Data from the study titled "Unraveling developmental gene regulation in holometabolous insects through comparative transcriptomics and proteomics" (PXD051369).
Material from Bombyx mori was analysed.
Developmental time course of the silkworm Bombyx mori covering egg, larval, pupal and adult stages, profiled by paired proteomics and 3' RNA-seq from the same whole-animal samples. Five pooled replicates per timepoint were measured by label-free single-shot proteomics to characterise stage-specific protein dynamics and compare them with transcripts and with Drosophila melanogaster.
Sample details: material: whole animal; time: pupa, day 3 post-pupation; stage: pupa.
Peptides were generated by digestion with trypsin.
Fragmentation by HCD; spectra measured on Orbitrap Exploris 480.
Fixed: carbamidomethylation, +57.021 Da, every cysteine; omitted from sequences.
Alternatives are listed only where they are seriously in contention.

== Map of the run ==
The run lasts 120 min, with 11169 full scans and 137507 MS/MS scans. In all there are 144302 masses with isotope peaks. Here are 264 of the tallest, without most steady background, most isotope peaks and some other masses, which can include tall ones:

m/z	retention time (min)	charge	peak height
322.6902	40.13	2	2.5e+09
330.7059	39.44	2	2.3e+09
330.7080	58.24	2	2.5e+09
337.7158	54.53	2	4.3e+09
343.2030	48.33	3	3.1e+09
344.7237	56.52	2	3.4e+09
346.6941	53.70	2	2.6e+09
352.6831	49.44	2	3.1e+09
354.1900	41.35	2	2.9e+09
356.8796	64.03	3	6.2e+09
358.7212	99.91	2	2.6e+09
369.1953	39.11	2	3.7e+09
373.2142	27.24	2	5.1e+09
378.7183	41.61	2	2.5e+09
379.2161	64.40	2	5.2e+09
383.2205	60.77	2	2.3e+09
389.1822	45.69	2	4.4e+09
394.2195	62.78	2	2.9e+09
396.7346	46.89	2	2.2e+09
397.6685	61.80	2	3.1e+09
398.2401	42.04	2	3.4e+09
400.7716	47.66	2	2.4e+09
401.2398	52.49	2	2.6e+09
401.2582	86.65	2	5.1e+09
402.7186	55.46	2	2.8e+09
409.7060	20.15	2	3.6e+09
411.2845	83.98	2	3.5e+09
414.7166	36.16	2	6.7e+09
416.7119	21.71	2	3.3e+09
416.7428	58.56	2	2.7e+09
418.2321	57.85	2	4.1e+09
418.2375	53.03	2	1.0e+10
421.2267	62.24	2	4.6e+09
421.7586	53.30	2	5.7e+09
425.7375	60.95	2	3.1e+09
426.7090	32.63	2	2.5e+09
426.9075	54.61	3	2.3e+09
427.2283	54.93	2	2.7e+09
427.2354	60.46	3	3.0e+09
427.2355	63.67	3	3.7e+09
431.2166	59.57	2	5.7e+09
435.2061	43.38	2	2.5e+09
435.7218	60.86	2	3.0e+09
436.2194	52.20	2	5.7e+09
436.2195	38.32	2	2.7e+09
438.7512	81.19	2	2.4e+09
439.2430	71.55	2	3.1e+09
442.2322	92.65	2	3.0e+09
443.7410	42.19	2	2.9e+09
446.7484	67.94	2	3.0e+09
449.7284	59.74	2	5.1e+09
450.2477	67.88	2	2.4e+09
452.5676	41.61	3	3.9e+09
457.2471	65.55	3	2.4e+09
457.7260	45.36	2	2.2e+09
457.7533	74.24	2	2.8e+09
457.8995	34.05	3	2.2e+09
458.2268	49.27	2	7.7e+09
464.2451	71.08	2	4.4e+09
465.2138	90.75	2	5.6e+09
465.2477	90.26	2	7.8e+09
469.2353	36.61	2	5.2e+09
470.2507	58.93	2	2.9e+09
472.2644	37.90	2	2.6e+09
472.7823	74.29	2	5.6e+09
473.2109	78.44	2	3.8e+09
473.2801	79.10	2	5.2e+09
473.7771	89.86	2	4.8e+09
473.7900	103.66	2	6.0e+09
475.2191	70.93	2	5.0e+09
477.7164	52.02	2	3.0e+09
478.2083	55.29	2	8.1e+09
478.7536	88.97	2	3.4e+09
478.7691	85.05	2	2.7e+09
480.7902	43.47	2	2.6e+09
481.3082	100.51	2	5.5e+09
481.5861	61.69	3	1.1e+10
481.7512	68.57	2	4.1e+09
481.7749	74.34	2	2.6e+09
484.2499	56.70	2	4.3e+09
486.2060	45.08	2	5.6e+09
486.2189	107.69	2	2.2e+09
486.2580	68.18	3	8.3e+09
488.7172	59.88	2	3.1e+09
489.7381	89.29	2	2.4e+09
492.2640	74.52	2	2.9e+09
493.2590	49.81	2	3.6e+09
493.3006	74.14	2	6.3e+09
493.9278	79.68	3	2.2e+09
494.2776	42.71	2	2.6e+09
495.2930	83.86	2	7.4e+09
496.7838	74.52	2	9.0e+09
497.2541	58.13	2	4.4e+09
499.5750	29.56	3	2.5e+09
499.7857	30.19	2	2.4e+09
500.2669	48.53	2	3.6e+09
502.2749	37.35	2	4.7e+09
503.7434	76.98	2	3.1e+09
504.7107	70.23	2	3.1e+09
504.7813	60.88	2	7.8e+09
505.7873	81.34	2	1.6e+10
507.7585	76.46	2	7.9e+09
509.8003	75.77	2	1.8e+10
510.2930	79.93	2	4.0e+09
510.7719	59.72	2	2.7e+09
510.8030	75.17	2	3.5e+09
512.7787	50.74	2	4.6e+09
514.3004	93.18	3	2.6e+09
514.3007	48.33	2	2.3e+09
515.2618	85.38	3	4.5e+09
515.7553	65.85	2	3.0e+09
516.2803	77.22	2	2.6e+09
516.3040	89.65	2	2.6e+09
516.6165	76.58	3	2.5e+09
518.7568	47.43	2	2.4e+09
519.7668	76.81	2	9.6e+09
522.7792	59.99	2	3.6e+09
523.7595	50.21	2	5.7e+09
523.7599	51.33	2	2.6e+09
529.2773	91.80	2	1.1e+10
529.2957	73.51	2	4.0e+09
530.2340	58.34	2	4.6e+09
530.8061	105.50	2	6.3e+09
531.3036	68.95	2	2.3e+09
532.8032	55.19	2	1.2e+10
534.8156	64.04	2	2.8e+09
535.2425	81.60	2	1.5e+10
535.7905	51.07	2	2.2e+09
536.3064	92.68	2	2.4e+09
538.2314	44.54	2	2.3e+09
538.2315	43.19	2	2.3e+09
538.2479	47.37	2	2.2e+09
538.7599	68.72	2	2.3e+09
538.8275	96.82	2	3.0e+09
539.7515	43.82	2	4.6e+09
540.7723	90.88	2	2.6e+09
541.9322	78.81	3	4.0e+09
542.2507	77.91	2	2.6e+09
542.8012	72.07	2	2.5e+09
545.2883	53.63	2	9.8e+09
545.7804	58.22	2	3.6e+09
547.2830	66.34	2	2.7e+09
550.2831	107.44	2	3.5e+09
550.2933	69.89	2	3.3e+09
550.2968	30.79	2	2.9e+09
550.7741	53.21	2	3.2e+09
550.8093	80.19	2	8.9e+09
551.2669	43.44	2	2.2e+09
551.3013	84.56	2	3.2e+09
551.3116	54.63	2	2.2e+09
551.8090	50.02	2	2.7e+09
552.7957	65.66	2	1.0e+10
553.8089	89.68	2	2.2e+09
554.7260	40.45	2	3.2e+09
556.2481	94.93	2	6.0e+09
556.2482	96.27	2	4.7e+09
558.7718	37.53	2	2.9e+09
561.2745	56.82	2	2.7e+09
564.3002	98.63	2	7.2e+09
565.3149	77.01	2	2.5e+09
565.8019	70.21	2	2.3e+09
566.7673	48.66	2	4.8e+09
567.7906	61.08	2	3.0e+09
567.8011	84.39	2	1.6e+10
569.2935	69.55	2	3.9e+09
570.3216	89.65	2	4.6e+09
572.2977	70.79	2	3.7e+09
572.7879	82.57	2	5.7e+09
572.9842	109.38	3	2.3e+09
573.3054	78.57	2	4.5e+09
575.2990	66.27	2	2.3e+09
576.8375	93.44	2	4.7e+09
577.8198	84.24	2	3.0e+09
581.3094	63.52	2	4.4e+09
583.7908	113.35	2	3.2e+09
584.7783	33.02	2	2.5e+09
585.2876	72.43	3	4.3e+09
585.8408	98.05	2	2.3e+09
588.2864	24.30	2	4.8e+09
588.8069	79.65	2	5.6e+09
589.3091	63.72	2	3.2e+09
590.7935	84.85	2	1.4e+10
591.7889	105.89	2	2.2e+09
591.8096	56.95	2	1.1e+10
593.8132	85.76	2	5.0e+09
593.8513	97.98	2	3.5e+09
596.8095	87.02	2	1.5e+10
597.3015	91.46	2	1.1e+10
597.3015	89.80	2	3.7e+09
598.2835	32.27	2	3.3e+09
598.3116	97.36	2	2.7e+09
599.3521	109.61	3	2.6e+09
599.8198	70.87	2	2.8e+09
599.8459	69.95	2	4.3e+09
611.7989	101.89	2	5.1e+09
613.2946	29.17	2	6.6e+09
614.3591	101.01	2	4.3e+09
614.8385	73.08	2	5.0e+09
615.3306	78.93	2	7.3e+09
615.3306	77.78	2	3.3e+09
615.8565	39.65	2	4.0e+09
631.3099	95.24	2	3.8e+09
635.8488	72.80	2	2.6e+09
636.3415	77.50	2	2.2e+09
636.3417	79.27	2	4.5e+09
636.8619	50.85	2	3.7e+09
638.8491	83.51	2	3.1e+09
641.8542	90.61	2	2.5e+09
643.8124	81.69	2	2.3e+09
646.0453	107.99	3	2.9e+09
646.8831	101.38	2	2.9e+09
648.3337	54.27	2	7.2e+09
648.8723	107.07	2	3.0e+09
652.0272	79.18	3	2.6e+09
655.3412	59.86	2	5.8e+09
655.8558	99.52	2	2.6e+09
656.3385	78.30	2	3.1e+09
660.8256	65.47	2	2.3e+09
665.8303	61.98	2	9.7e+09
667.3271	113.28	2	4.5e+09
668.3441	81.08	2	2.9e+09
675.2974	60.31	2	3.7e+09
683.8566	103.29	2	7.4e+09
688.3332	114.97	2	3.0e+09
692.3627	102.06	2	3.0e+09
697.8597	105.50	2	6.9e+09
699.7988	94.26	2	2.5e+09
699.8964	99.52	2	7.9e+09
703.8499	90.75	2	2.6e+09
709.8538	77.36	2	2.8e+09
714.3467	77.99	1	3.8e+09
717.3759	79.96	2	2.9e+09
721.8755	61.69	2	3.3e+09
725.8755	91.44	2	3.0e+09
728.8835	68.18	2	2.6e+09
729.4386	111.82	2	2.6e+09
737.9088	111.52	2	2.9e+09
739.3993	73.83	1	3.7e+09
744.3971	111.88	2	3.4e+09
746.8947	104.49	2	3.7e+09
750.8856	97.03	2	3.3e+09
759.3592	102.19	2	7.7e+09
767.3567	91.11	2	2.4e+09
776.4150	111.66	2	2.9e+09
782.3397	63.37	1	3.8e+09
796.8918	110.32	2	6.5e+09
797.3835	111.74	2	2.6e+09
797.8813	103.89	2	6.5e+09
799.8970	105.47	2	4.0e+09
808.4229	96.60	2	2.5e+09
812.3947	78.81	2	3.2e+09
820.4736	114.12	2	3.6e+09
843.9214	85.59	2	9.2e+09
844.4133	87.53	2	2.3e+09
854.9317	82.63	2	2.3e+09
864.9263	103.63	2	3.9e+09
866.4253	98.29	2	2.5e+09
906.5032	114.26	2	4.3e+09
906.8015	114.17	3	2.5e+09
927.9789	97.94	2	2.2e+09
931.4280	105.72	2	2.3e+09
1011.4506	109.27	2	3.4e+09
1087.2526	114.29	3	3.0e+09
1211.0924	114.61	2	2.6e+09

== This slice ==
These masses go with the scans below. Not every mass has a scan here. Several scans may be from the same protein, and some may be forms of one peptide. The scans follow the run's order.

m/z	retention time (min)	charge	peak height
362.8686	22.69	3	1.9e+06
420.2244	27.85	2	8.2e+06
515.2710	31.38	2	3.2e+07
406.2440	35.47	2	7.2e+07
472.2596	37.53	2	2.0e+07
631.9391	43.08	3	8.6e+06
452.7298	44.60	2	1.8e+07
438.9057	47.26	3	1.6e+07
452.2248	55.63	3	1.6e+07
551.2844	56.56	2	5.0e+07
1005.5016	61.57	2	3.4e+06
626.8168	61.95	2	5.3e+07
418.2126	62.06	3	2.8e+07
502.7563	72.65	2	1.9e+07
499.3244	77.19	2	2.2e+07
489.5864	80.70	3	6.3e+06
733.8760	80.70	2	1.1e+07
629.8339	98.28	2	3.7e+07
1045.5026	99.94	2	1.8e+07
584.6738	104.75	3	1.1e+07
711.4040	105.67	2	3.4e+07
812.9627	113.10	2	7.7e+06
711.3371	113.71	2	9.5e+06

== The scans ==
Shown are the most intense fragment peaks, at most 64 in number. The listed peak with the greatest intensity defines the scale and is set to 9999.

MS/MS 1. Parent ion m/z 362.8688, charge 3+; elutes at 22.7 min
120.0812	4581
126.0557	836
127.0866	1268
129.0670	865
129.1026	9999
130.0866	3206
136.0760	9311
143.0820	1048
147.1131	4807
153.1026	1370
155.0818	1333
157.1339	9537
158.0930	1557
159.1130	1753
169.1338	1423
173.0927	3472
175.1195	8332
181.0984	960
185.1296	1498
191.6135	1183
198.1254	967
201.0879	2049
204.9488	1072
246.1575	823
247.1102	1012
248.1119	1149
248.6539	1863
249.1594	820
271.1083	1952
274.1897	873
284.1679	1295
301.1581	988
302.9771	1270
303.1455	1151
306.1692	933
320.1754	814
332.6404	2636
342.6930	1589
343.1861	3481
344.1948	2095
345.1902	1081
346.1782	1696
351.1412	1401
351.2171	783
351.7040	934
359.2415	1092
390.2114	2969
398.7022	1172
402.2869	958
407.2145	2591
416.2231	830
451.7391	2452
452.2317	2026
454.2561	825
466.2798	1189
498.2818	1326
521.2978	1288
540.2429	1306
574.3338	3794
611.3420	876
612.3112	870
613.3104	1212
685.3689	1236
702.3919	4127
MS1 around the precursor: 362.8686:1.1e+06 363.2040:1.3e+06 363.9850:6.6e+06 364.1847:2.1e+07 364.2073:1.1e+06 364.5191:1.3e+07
Candidate sequences:
1) AIAEQGDKVR - very high
Protein: Methionine--tRNA ligase, cytoplasmic (BmMRS, A0A0D6A6H2)
Peak identities: y1 (175.12), y2 (274.19), y3 (402.29), y5 (574.33), y6 (702.39), y6(2+) (351.70), y7(2+) (416.22), y8(2+) (451.74), b2 (185.13), b8(2+) (407.21), y1-17 (158.09), y6-17 (685.37), y6-18(2+) (342.69), y6-17(2+) (343.19), b8-17(2+) (398.70), a2 (157.13)

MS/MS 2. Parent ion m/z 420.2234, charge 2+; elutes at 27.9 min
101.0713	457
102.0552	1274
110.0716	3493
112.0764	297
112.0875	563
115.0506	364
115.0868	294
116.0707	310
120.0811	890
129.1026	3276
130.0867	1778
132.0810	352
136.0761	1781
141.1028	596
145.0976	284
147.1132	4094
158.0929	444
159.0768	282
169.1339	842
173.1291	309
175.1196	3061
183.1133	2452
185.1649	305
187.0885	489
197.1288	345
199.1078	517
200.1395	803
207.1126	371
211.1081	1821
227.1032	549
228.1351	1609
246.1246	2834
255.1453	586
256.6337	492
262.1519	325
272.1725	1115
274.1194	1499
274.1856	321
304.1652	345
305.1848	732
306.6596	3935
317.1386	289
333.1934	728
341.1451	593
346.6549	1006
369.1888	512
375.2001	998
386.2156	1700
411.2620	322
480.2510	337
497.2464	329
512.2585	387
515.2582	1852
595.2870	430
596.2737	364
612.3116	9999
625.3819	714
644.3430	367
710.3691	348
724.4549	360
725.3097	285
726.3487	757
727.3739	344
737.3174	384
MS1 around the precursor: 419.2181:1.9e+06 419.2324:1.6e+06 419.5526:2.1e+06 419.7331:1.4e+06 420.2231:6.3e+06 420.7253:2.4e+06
Candidate sequences:
1) LNPENPR - very high
Protein: Methionine--tRNA ligase, cytoplasmic (BmMRS, A0A0D6A6H2)
Peak identities: y1 (175.12), y2 (272.17), y3 (386.22), y4 (515.26), y5 (612.31), y5(2+) (306.66), y6 (726.35), b2 (228.14), y1-17 (158.09), y2-17 (255.15), y3-17 (369.19), y4-18 (497.25), y5-17 (595.29), b2-17 (211.11), a2 (200.14), internal PE-28 (199.11), internal PE (227.10), internal NPE (341.15), Imm-E (102.06), Imm-R-17 (112.09)

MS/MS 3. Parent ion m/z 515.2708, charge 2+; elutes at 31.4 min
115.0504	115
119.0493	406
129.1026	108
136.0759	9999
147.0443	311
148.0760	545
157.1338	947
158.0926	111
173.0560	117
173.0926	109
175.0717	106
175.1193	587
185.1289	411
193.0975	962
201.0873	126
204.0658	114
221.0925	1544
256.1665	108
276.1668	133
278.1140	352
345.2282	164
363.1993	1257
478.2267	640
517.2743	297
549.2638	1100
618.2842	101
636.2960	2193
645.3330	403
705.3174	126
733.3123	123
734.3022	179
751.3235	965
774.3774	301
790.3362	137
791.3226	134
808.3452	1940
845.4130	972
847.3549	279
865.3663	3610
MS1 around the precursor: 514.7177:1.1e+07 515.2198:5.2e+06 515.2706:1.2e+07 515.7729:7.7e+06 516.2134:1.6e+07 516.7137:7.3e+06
Candidate sequences:
1) AIAEQGDAVR - high
Protein: Methionine--tRNA ligase, cytoplasmic (BmMRS, A0A0D6A6H2)
Peak identities: y1 (175.12), y3 (345.23), y5 (517.27), y6 (645.33), y7 (774.38), y8 (845.41), b2 (185.13), b3 (256.17), y1-17 (158.09), a2 (157.13)

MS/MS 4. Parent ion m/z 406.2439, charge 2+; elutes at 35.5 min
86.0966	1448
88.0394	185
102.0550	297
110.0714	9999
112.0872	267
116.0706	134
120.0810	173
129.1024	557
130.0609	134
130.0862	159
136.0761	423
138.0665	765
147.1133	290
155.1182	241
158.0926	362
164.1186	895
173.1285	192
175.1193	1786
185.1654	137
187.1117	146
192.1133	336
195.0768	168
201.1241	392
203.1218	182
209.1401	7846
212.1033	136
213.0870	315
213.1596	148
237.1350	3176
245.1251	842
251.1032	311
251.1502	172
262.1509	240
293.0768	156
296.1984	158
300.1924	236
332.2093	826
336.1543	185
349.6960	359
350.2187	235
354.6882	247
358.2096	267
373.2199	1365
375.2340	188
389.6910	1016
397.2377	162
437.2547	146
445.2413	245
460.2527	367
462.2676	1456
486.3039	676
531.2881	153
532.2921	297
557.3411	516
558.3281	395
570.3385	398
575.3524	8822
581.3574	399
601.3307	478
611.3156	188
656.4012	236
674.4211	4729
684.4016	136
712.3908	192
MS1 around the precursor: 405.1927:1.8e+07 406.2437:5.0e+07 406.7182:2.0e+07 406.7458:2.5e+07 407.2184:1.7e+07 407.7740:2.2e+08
Candidate sequences:
1) HVLSISR - very high
Protein: Methionine--tRNA ligase, cytoplasmic (BmMRS, A0A0D6A6H2)
Peak identities: y1 (175.12), y2 (262.15), y3 (375.23), y4 (462.27), y5 (575.35), y6 (674.42), b2 (237.14), b3 (350.22), b4 (437.25), y1-17 (158.09), y2-17 (245.13), y3-17 (358.21), y4-17 (445.24), y5-18 (557.34), y5-17 (558.33), b3-18 (332.21), a2 (209.14), prec-18(2+) (397.24), internal LS-28 (173.13), internal VL-28 (185.17), internal LS (201.12), internal VL (213.16), internal VLS (300.19), Imm-L/I (86.10), Imm-H (110.07), Imm-R-17 (112.09)

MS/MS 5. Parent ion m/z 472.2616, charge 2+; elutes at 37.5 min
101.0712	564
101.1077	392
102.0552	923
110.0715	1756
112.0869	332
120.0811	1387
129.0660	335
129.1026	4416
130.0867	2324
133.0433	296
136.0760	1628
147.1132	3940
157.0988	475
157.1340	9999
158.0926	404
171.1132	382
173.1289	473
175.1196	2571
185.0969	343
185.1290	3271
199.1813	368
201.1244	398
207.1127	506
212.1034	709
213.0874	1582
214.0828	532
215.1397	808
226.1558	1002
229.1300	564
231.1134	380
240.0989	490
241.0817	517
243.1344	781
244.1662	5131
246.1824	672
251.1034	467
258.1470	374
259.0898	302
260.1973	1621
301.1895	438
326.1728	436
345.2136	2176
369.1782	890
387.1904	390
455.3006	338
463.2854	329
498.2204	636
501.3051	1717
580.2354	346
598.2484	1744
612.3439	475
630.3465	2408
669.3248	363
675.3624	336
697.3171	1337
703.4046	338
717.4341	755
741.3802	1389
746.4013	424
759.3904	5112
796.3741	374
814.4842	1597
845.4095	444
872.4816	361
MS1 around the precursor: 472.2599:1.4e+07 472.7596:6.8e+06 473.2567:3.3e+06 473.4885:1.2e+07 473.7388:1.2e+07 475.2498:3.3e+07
Candidate sequences:
1) ALEEGVTPK - high
Protein: Methionine--tRNA ligase, cytoplasmic (BmMRS, A0A0D6A6H2)
Peak identities: y1 (147.11), y2 (244.17), y3 (345.21), y5 (501.31), y6 (630.35), y7 (759.39), y8 (872.48), b2 (185.13), y1-18 (129.10), y1-17 (130.09), y2-18 (226.16), y7-18 (741.38), a2 (157.13), internal GV (157.10), internal VT-28 (173.13), internal VT (201.12), internal LE-28 (215.14), internal LE (243.13), internal GVT (258.15), internal EGVT (387.19), Imm-K (101.11), Imm-E (102.06)

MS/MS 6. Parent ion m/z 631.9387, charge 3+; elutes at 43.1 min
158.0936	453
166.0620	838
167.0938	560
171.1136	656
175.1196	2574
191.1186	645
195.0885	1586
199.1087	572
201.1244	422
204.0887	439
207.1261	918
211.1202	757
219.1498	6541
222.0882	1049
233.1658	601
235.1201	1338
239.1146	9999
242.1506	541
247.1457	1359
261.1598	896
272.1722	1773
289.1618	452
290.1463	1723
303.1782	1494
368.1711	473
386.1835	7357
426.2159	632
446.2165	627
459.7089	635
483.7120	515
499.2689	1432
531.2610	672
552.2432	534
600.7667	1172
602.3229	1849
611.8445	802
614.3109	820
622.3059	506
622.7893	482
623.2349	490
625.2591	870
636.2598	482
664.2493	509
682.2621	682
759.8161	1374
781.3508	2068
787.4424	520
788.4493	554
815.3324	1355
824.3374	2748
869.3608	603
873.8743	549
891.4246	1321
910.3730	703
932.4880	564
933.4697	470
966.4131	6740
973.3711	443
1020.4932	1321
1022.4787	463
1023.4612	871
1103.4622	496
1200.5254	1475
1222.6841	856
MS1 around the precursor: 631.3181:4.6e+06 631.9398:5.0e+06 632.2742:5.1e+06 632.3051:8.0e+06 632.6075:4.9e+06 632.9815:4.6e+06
Candidate sequences:
1) FVEGTCPHPGCGYEGAR - very high
Protein: Methionine--tRNA ligase, cytoplasmic (BmMRS, A0A0D6A6H2)
Peak identities: y1 (175.12), y3 (303.18), y8 (869.36), y9 (966.41), y9(2+) (483.71), y10 (1103.46), y10(2+) (552.24), y11 (1200.53), y11(2+) (600.77), y14(2+) (759.82), y15(2+) (824.34), y16(2+) (873.87), b2 (247.15), y1-17 (158.09), y15-18(2+) (815.33), a2 (219.15)

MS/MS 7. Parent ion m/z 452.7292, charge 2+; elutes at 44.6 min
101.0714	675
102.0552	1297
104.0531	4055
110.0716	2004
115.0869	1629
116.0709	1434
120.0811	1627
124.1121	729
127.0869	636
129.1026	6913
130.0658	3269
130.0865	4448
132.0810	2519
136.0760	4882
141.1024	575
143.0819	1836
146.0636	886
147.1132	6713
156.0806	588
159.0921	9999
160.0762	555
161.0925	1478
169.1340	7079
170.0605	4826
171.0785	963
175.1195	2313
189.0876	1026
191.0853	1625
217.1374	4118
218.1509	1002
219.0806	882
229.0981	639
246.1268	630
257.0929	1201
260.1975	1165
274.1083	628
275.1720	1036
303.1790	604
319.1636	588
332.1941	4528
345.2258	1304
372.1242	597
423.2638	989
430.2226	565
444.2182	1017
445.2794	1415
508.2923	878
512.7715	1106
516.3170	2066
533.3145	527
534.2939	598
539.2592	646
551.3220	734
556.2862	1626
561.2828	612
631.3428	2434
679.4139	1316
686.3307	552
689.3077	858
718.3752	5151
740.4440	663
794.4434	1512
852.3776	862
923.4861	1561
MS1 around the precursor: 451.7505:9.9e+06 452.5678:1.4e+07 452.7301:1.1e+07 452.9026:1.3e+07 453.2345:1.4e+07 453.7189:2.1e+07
Candidate sequences:
1) WSDAIGGAK - very high
Protein: Methionine--tRNA ligase, cytoplasmic (BmMRS, A0A0D6A6H2)
Peak identities: y1 (147.11), y2 (218.15), y3 (275.17), y4 (332.19), y5 (445.28), y6 (516.32), y7 (631.34), y8 (718.38), y1-18 (129.10), y1-17 (130.09), a2 (246.13), prec-17(2+) (444.22), Imm-W (159.09)

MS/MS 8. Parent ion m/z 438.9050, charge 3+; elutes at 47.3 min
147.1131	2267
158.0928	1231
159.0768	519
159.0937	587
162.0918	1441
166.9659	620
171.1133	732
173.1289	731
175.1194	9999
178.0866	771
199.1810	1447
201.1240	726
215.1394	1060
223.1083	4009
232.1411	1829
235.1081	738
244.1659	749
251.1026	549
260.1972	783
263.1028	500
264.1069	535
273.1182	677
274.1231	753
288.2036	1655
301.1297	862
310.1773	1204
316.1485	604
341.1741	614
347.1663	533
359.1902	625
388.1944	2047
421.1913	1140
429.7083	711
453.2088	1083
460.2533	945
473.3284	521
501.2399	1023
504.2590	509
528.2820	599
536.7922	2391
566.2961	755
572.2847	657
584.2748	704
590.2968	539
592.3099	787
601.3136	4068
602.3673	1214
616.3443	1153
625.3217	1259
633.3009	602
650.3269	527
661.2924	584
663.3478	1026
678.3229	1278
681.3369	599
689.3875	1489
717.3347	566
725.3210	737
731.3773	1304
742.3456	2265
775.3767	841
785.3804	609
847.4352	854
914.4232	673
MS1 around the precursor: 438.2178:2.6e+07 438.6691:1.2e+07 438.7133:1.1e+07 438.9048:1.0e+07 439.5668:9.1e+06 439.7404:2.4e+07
Candidate sequences:
1) IEQERLEELR - high
Protein: Methionine--tRNA ligase, cytoplasmic (BmMRS, A0A0D6A6H2)
Peak identities: y1 (175.12), y2 (288.20), y8(2+) (536.79), y9(2+) (601.31), y1-17 (158.09), y4-18 (528.28), y9-18(2+) (592.31), a2 (215.14)

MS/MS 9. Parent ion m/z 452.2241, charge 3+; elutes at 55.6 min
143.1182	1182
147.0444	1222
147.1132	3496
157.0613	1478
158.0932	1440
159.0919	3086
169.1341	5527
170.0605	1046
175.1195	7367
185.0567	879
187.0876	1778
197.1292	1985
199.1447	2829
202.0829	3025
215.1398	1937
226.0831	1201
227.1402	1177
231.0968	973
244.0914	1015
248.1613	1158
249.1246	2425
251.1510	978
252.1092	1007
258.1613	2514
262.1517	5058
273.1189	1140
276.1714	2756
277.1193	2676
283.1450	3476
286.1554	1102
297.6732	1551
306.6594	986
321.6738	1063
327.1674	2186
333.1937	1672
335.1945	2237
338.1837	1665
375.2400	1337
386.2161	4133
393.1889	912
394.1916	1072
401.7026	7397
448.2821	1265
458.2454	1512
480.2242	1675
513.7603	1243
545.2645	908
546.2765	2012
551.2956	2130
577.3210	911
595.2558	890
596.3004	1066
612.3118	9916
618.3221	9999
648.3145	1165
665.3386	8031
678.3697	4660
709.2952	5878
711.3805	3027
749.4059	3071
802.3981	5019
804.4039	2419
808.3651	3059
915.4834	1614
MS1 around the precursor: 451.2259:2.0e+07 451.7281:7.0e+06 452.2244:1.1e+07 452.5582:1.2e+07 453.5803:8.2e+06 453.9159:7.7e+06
Candidate sequences:
1) YFEIHNNVYR - very high
Protein: Methionine--tRNA ligase, cytoplasmic (BmMRS, A0A0D6A6H2)
Peak identities: y1 (175.12), y2 (338.18), y4 (551.30), y5 (665.34), y6 (802.40), y6(2+) (401.70), y7 (915.48), y7(2+) (458.25), y9(2+) (596.30), y1-17 (158.09), y5-17 (648.31), y6-17(2+) (393.19), y8-18(2+) (513.76), a2 (283.15)

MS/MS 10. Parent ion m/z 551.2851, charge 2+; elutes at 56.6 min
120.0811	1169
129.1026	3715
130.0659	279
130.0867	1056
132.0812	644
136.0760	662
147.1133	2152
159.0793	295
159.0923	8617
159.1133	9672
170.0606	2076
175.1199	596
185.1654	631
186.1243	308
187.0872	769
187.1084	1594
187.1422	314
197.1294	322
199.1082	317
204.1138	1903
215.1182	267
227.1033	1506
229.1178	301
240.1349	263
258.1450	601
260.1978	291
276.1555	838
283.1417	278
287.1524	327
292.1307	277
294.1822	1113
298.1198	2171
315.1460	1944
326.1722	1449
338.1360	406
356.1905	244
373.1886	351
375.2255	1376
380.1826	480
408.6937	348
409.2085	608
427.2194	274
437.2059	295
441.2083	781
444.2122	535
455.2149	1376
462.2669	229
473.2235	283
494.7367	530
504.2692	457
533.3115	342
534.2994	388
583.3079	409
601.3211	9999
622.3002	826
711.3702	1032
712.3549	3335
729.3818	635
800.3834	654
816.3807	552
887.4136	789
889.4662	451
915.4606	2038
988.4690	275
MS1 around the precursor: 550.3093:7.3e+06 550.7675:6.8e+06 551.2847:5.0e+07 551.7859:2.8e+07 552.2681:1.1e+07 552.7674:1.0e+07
Candidate sequences:
1) SVWQPEVEK - very high
Protein: Methionine--tRNA ligase, cytoplasmic (BmMRS, A0A0D6A6H2)
Peak identities: y1 (147.11), y2 (276.16), y3 (375.23), y4 (504.27), y5 (601.32), y6 (729.38), y7 (915.46), b2 (187.11), b3 (373.19), y1-18 (129.10), y1-17 (130.09), y2-18 (258.15), y5-18 (583.31), y6-18 (711.37), y6-17 (712.35), y6-18(2+) (356.19), a2 (159.11), internal PE-28 (199.11), internal PE (227.10), internal EV (229.12), internal WQ-28 (287.15), internal WQ (315.15), internal PEV (326.17), internal PEVE (455.21), Imm-W (159.09)

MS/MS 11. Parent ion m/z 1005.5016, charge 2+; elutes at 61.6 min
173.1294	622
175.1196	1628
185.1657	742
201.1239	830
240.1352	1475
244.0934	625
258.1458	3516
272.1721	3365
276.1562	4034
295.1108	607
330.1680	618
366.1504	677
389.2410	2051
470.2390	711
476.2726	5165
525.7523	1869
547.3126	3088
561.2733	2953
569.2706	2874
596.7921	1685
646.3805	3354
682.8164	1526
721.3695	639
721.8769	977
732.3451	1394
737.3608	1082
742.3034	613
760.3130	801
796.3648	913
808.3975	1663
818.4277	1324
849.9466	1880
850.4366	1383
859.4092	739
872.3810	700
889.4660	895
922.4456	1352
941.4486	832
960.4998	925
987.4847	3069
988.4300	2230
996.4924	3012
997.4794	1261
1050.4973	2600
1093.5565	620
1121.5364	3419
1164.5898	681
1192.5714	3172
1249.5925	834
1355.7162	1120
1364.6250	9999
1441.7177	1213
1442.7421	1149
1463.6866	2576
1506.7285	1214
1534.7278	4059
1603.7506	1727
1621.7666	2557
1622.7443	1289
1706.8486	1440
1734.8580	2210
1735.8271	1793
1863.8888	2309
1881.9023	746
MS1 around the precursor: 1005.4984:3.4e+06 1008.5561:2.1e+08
Candidate sequences:
1) (pyro)-QAETRPAANQAAGDVASLEK - very high
Protein: Methionine--tRNA ligase, cytoplasmic (BmMRS, A0A0D6A6H2)
Peak identities: y2 (276.16), y3 (389.24), y4 (476.27), y5 (547.31), y6 (646.38), y8 (818.43), y9 (889.47), y10 (960.50), y15 (1441.72), y15(2+) (721.37), y17(2+) (849.95), b5 (569.27), b7 (737.36), b8 (808.40), b9 (922.45), b10 (1050.50), b10(2+) (525.75), b11 (1121.54), b11(2+) (561.27), b12 (1192.57), b12(2+) (596.79), b13 (1249.59), b14 (1364.63), b14(2+) (682.82), b15 (1463.69), b15(2+) (732.35), b16 (1534.73), b17 (1621.77), b18 (1734.86), b19 (1863.89), y2-18 (258.15), b17-18 (1603.75), b18-17(2+) (859.41), a16 (1506.73), a18 (1706.85), prec-18(2+) (996.49), internal SL-28 (173.13), internal SL (201.12), internal PAA (240.14), internal AGD (244.09), internal SLE (330.17), y15(2+) isotope (721.88)

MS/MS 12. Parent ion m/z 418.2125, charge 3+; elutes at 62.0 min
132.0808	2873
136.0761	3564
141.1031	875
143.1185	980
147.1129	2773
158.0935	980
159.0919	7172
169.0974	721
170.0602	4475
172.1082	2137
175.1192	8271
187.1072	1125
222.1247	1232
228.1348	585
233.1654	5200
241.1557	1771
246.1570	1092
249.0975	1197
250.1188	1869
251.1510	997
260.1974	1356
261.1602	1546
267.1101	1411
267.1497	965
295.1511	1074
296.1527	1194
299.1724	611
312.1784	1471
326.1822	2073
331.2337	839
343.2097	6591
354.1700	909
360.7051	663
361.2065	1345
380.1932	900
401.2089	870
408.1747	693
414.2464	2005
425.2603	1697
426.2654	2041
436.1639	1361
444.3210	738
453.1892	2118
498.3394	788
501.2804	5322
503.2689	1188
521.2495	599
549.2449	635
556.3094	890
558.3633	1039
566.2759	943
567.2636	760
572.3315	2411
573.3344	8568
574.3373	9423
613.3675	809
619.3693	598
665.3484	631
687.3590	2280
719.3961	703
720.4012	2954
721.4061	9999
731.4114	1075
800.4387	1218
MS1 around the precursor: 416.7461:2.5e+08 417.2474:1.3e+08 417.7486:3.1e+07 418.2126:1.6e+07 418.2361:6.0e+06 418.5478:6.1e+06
Candidate sequences:
1) WEHLWSAPAR - very high
Protein: Methionine--tRNA ligase, cytoplasmic (BmMRS, A0A0D6A6H2)
Peak identities: y1 (175.12), y2 (246.16), y3 (343.21), y3(2+) (172.11), y4 (414.25), y5 (501.28), y6 (687.36), y7 (800.44), b3 (453.19), b4 (566.28), y1-17 (158.09), y3-17 (326.18), internal EHL (380.19), Imm-W (159.09)

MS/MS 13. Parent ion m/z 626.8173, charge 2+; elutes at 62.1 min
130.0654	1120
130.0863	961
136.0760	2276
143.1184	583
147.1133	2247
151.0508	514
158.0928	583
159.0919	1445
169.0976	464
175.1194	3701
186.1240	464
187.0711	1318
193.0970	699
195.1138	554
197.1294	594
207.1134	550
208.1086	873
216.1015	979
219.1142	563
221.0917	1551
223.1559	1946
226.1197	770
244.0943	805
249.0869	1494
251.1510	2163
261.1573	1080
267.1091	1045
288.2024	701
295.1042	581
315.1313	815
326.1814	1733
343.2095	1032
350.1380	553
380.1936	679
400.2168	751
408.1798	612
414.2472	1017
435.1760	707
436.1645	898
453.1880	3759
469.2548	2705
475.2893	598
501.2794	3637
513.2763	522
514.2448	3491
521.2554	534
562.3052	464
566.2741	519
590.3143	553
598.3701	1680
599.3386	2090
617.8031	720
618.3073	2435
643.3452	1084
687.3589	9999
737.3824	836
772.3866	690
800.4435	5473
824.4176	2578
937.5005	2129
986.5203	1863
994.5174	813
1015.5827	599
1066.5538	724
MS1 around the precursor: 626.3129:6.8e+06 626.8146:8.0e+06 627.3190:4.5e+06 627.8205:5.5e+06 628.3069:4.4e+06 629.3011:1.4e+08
The same neutral mass as scan 12, at another charge and at about the same time. Recurring here: that scan's b3, b4, y1, y3, y4, y5, y6 and y7.
Candidate sequences:
1) WEHLWSAPAR - very high
Protein: Methionine--tRNA ligase, cytoplasmic (BmMRS, A0A0D6A6H2)
Peak identities: y1 (175.12), y3 (343.21), y4 (414.25), y5 (501.28), y6 (687.36), y7 (800.44), y8 (937.50), y8(2+) (469.25), y9 (1066.55), b3 (453.19), b4 (566.27), y1-17 (158.09), y3-17 (326.18), b3-18 (435.18), prec-17(2+) (618.31), internal AP (169.10), internal HL-28 (223.16), internal HL (251.15), internal EH (267.11), internal EHL (380.19), Imm-W (159.09)
Apparently also in the isolation window: AGEGISFDTQVK (2+, m/z 626.32): y1 (147.11), b4 (315.13), y4 (475.29), y5 (590.31), y6 (737.38), y7 (824.42), y9 (994.52)

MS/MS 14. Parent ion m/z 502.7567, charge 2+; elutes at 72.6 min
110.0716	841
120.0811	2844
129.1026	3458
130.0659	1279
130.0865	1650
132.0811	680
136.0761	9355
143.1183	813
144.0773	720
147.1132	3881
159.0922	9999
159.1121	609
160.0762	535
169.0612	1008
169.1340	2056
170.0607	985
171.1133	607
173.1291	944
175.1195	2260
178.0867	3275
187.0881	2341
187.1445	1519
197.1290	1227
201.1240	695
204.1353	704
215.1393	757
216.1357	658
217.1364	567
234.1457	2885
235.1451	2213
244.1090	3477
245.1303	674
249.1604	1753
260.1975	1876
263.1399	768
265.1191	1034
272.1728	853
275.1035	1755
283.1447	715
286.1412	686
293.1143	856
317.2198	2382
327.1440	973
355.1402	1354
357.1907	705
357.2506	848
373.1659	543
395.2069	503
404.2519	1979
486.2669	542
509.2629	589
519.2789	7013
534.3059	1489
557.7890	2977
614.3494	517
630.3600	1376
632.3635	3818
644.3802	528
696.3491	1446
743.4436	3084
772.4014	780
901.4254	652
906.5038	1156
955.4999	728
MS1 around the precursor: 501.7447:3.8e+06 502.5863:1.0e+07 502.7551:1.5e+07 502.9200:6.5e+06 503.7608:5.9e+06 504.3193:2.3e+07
Candidate sequences:
1) EGWLN(deam)GLSK - very high
Protein: Methionine--tRNA ligase, cytoplasmic (BmMRS, A0A0D6A6H2)
Peak identities: y1 (147.11), y2 (234.15), y4 (404.25), y5 (519.28), y6 (632.36), y1-18 (129.10), y1-17 (130.09), y2-18 (216.14), y6-18 (614.35), b2-18 (169.06), b3-18 (355.14), internal LN(deam)G (286.14), internal GWL (357.19), Imm-W (159.09)

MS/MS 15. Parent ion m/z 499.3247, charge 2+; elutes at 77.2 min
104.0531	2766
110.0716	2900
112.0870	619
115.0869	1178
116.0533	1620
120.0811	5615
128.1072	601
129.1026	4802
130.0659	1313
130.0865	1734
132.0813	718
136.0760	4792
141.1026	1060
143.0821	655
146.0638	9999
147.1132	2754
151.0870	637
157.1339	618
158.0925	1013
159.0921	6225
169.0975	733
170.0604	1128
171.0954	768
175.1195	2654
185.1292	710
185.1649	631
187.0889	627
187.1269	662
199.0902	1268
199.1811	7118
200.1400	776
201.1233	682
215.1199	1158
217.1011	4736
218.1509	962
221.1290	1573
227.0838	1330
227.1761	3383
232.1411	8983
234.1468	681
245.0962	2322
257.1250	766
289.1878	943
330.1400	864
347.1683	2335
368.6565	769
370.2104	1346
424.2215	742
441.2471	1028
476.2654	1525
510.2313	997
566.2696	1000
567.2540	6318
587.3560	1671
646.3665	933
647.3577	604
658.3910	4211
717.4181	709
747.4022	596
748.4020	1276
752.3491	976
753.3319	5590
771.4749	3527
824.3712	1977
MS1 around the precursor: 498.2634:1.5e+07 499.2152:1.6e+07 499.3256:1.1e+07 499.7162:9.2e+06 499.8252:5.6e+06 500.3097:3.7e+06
Candidate sequences:
1) LLIAANLAAK - very high
Protein: Methionine--tRNA ligase, cytoplasmic (BmMRS, A0A0D6A6H2)
Peak identities: y1 (147.11), y2 (218.15), y3 (289.19), y6 (587.36), y7 (658.39), y8 (771.47), b2 (227.18), y1-18 (129.10), y1-17 (130.09), y2-18 (200.14), y2-17 (201.12), a2 (199.18)

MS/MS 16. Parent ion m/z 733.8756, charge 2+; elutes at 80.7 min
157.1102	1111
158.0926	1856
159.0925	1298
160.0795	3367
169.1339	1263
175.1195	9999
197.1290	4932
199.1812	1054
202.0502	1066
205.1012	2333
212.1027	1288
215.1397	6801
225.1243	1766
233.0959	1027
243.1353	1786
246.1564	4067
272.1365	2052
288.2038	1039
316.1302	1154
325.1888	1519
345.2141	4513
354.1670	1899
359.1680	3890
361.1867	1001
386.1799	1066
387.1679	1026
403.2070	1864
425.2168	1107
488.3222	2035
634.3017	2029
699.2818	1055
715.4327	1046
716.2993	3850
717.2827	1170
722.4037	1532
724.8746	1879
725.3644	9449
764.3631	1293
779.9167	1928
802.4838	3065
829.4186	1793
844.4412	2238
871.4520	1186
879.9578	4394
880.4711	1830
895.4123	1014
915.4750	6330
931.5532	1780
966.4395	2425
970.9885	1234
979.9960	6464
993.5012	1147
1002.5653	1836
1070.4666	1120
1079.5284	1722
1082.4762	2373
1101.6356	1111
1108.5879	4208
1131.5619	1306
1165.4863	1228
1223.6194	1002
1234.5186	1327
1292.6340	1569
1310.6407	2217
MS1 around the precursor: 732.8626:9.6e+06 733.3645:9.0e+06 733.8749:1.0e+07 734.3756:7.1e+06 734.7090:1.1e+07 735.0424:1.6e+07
Candidate sequences:
1) RSDYELMALVNR - very high
Protein: Methionine--tRNA ligase, cytoplasmic (BmMRS, A0A0D6A6H2)
Peak identities: y1 (175.12), y9 (1108.59), y10 (1223.62), y11 (1310.64), b3 (359.17), b6 (764.36), b7 (895.41), b8 (966.44), b9 (1079.53), b11 (1292.63), y1-18 (157.11), y1-17 (158.09), y2-17 (272.14), prec-18(2+) (724.87), prec-17(2+) (725.36)
Apparently also in the isolation window: ELEAAEDRADVAESNLSLIR (3+, m/z 734.38): b2 (243.14), y2 (288.20), y4 (488.32), y7 (802.48), y9 (1002.57), y10 (1101.64)

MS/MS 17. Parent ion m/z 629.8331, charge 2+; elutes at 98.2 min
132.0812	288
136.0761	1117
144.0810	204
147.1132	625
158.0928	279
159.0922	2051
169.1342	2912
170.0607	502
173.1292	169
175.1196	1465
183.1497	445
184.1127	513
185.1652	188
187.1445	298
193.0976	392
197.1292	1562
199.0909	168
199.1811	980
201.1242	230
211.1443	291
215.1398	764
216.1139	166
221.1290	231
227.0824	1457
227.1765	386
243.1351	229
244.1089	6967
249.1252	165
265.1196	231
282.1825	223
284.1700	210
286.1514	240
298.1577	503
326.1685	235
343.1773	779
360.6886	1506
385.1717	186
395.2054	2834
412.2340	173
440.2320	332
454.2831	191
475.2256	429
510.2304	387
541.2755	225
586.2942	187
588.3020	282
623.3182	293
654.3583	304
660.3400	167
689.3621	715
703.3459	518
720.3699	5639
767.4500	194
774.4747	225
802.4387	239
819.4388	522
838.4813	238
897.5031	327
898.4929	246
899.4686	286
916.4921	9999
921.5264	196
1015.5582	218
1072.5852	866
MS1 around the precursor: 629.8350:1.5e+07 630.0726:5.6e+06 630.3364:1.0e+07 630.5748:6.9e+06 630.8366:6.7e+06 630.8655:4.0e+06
Candidate sequences:
1) WGVPVPLDGYR - very high
Protein: Methionine--tRNA ligase, cytoplasmic (BmMRS, A0A0D6A6H2)
Peak identities: y1 (175.12), y3 (395.21), y4 (510.23), y5 (623.32), y6 (720.37), y6(2+) (360.69), y7 (819.44), y8 (916.49), y9 (1015.56), y10 (1072.59), b2 (244.11), b3 (343.18), b4 (440.23), y1-17 (158.09), y6-17 (703.35), y8-17 (899.47), a2 (216.11), a4 (412.23), internal VP-28 (169.13), internal PL-28 (183.15), internal VP (197.13), internal PL (211.14), Imm-Y (136.08), Imm-W (159.09)

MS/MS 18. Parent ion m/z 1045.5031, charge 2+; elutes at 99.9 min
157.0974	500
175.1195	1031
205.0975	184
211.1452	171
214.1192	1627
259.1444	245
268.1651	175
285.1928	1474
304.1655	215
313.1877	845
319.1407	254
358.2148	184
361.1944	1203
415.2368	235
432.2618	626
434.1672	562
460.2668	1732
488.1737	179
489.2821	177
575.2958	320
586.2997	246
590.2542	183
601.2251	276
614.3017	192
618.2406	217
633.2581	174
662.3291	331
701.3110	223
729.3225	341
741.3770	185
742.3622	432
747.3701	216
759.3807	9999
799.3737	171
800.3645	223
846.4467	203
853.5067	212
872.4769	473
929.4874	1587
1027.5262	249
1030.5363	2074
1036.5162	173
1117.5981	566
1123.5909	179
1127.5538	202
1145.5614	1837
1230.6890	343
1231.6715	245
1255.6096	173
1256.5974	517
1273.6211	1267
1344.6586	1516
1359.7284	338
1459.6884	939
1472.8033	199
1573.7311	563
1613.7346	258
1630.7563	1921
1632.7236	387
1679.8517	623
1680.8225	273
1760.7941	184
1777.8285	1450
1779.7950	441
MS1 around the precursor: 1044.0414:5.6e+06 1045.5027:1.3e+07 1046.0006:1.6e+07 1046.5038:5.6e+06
Candidate sequences:
1) GVGVFGNDAQDTGIPSDVWR - very high
Protein: Methionine--tRNA ligase, cytoplasmic (BmMRS, A0A0D6A6H2)
Peak identities: y1 (175.12), y3 (460.27), y4 (575.30), y5 (662.33), y6 (759.38), y8 (929.49), y9 (1030.54), y10 (1145.56), y11 (1273.62), y12 (1344.66), y13 (1459.69), y14 (1573.73), y16 (1777.83), b2 (157.10), b3 (214.12), b4 (313.19), y6-18 (741.38), y10-18 (1127.55), y11-18 (1255.61), y11-17 (1256.60), y16-17 (1760.79), b8-17 (729.32), b9-18 (799.37), b9-17 (800.36), a4 (285.19), internal FG (205.10), internal IP (211.15), internal GIP (268.17), internal GVF (304.17), internal FGN (319.14), internal FGND (434.17)

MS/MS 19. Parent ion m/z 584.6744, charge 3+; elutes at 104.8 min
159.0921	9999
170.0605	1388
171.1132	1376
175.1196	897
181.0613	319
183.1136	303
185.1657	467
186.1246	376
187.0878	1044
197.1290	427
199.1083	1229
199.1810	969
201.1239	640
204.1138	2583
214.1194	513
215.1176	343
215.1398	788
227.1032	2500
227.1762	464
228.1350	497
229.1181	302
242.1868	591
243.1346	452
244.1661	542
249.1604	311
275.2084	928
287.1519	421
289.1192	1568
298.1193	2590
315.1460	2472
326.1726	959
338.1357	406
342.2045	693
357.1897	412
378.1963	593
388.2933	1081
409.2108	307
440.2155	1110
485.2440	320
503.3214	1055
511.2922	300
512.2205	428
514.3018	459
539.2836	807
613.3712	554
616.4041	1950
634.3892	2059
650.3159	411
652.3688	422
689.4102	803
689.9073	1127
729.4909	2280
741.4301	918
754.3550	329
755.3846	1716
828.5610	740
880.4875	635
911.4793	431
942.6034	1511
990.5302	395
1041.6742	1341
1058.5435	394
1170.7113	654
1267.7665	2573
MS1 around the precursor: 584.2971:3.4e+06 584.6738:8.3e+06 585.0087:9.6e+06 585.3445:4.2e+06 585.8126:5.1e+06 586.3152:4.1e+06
Candidate sequences:
1) AVWQPEVNVLLDLKK - very high
Protein: Methionine--tRNA ligase, cytoplasmic (BmMRS, A0A0D6A6H2)
Peak identities: y2 (275.21), y3 (388.29), y4 (503.32), y5 (616.40), y6 (729.49), y7 (828.56), y8 (942.60), y9 (1041.67), y10 (1170.71), y11 (1267.77), y11(2+) (634.39), b2 (171.11), b3 (357.19), y12-18(2+) (689.41), y12-17(2+) (689.91), internal VN-28 (186.12), internal PE-28 (199.11), internal LL-28 (199.18), internal EV-28 (201.12), internal VN (214.12), internal PE (227.10), internal LL (227.18), internal EV (229.12), internal LK (242.19), internal WQ-28 (287.15), internal WQ (315.15), internal PEV (326.17), internal LLD (342.20), internal PEVN (440.22), internal PEVNV (539.28), internal PEVNVL (652.37), Imm-W (159.09)

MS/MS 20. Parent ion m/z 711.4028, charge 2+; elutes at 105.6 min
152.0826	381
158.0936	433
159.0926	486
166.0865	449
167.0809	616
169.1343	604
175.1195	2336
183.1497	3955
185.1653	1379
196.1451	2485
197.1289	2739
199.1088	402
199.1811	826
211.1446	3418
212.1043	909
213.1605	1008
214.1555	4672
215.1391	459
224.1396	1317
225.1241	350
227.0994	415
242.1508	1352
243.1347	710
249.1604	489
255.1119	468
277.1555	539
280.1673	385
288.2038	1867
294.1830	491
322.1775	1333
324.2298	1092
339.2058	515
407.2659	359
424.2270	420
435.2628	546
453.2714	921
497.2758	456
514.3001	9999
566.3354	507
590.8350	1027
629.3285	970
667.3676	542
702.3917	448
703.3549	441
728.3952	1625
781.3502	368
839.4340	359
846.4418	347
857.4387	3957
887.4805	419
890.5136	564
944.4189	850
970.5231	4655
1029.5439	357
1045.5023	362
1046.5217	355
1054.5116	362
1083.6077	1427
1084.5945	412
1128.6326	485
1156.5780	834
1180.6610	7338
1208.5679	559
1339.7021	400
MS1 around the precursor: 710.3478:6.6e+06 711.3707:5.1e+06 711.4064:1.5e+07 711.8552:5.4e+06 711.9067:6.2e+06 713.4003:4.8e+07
Candidate sequences:
1) QLPLLEVDPELR - very high
Protein: Methionine--tRNA ligase, cytoplasmic (BmMRS, A0A0D6A6H2)
Peak identities: y1 (175.12), y2 (288.20), y4 (514.30), y5 (629.33), y6 (728.40), y7 (857.44), y8 (970.52), y9 (1083.61), y10 (1180.66), y10(2+) (590.84), b2 (242.15), b3 (339.21), y1-17 (158.09), y4-17 (497.28), y7-18 (839.43), b2-18 (224.14), b2-17 (225.12), b3-17 (322.18), b4-17 (435.26), a2 (214.16), internal LP-28 (183.15), internal LP (211.14), internal LE-28 (215.14), internal LE (243.13), internal LPL (324.23), internal PLLE (453.27), internal PLLEVD (667.37)

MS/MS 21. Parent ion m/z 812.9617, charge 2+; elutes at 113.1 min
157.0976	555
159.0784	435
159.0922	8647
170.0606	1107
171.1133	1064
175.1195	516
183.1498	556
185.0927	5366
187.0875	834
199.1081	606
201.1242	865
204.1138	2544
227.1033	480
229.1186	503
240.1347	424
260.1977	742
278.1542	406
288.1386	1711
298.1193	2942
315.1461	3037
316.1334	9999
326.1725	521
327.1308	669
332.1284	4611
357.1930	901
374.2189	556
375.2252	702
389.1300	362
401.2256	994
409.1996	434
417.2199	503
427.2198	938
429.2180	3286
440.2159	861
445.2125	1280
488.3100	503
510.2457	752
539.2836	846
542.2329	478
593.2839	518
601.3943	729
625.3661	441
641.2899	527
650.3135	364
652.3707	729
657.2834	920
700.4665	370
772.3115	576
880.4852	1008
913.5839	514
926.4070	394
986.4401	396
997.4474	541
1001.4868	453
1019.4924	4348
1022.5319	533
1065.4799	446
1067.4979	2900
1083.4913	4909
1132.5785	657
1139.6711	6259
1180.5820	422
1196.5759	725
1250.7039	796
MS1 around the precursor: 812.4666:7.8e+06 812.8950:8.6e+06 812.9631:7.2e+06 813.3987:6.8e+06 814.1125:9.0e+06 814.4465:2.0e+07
Candidate sequences:
1) AVWQPEVNVLLDLK picked at isotope +1 - very high
Protein: Methionine--tRNA ligase, cytoplasmic (BmMRS, A0A0D6A6H2)
Peak identities: y2 (260.20), y3 (375.23), y4 (488.31), y5 (601.39), y6 (700.47), y10 (1139.67), b2 (171.11), b3 (357.19), y11-17 (1250.70), y11-18(2+) (625.37), internal PEV (326.17), internal PEVN (440.22), internal PEVNV (539.28), internal PEVNVL (652.37), Imm-W (159.09)

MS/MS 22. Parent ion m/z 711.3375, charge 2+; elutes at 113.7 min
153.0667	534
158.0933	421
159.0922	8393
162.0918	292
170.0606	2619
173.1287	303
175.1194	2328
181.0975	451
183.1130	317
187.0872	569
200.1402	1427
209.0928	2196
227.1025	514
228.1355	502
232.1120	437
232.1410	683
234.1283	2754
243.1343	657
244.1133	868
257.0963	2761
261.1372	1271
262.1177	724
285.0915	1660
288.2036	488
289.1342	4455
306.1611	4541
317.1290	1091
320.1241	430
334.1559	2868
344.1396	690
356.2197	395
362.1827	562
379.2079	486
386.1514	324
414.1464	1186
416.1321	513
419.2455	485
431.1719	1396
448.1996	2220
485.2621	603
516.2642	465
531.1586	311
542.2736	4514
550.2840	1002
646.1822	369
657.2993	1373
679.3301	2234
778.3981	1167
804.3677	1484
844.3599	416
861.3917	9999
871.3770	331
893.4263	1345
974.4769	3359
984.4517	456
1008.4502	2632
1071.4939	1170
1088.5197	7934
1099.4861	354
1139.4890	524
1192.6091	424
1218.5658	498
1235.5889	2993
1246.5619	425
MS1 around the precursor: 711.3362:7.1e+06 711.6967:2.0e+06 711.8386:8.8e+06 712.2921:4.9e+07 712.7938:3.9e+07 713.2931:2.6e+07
Candidate sequences:
1) WFNIGFDYFGR - very high
Protein: Methionine--tRNA ligase, cytoplasmic (BmMRS, A0A0D6A6H2)
Peak identities: y1 (175.12), y2 (232.14), y3 (379.21), y4 (542.27), y5 (657.30), y6 (804.37), y7 (861.39), y8 (974.48), y9 (1088.52), y10 (1235.59), b2 (334.16), b3 (448.20), y1-17 (158.09), y3-17 (362.18), y7-17 (844.36), y9-17 (1071.49), y10-17 (1218.57), b3-17 (431.17), a2 (306.16), internal NI-28 (200.14), internal NI (228.14), internal FN (262.12), internal GFD (320.12), Imm-W (159.09)

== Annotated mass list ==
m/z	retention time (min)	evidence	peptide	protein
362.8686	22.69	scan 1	AIAEQGDKVR	BmMRS
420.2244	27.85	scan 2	LNPENPR	BmMRS
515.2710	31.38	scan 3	AIAEQGDAVR	BmMRS
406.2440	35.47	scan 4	HVLSISR	BmMRS
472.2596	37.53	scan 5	ALEEGVTPK	BmMRS
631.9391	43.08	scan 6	FVEGTCPHPGCGYEGAR	BmMRS
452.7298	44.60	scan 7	WSDAIGGAK	BmMRS
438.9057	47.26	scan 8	IEQERLEELR	BmMRS
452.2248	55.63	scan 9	YFEIHNNVYR	BmMRS
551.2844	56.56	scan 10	SVWQPEVEK	BmMRS
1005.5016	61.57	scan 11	(pyro)-QAETRPAANQAAGDVASLEK	BmMRS
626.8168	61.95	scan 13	WEHLWSAPAR	BmMRS
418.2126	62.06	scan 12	WEHLWSAPAR	BmMRS
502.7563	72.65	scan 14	EGWLN(deam)GLSK	BmMRS
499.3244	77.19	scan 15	LLIAANLAAK	BmMRS
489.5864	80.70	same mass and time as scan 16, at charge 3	RSDYELMALVNR	BmMRS
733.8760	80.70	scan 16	RSDYELMALVNR	BmMRS
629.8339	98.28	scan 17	WGVPVPLDGYR	BmMRS
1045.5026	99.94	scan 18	GVGVFGNDAQDTGIPSDVWR	BmMRS
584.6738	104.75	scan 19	AVWQPEVNVLLDLKK	BmMRS
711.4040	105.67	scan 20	QLPLLEVDPELR	BmMRS
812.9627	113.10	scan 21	AVWQPEVNVLLDLK picked at isotope +1	BmMRS
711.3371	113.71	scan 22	WFNIGFDYFGR	BmMRS

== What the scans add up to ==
- Scans 1, 2, 3, 4, 5, 6, 7, 8, 9, 10, 11, 12, 13, 14, 15, 16, 17, 18, 19, 20, 21 and 22: 21 peptides of Methionine--tRNA ligase, cytoplasmic (BmMRS, A0A0D6A6H2). These scans cover residues 15-24, 43-54, 164-172, 230-238, 314-322, 328-348, 392-408, 462-471, 493-503, 593-612, 670-681, 701-707, 774-780, 801-810, 837-846, 856-864, 878-897, 959-968 and 978-992 of its 1001 residues.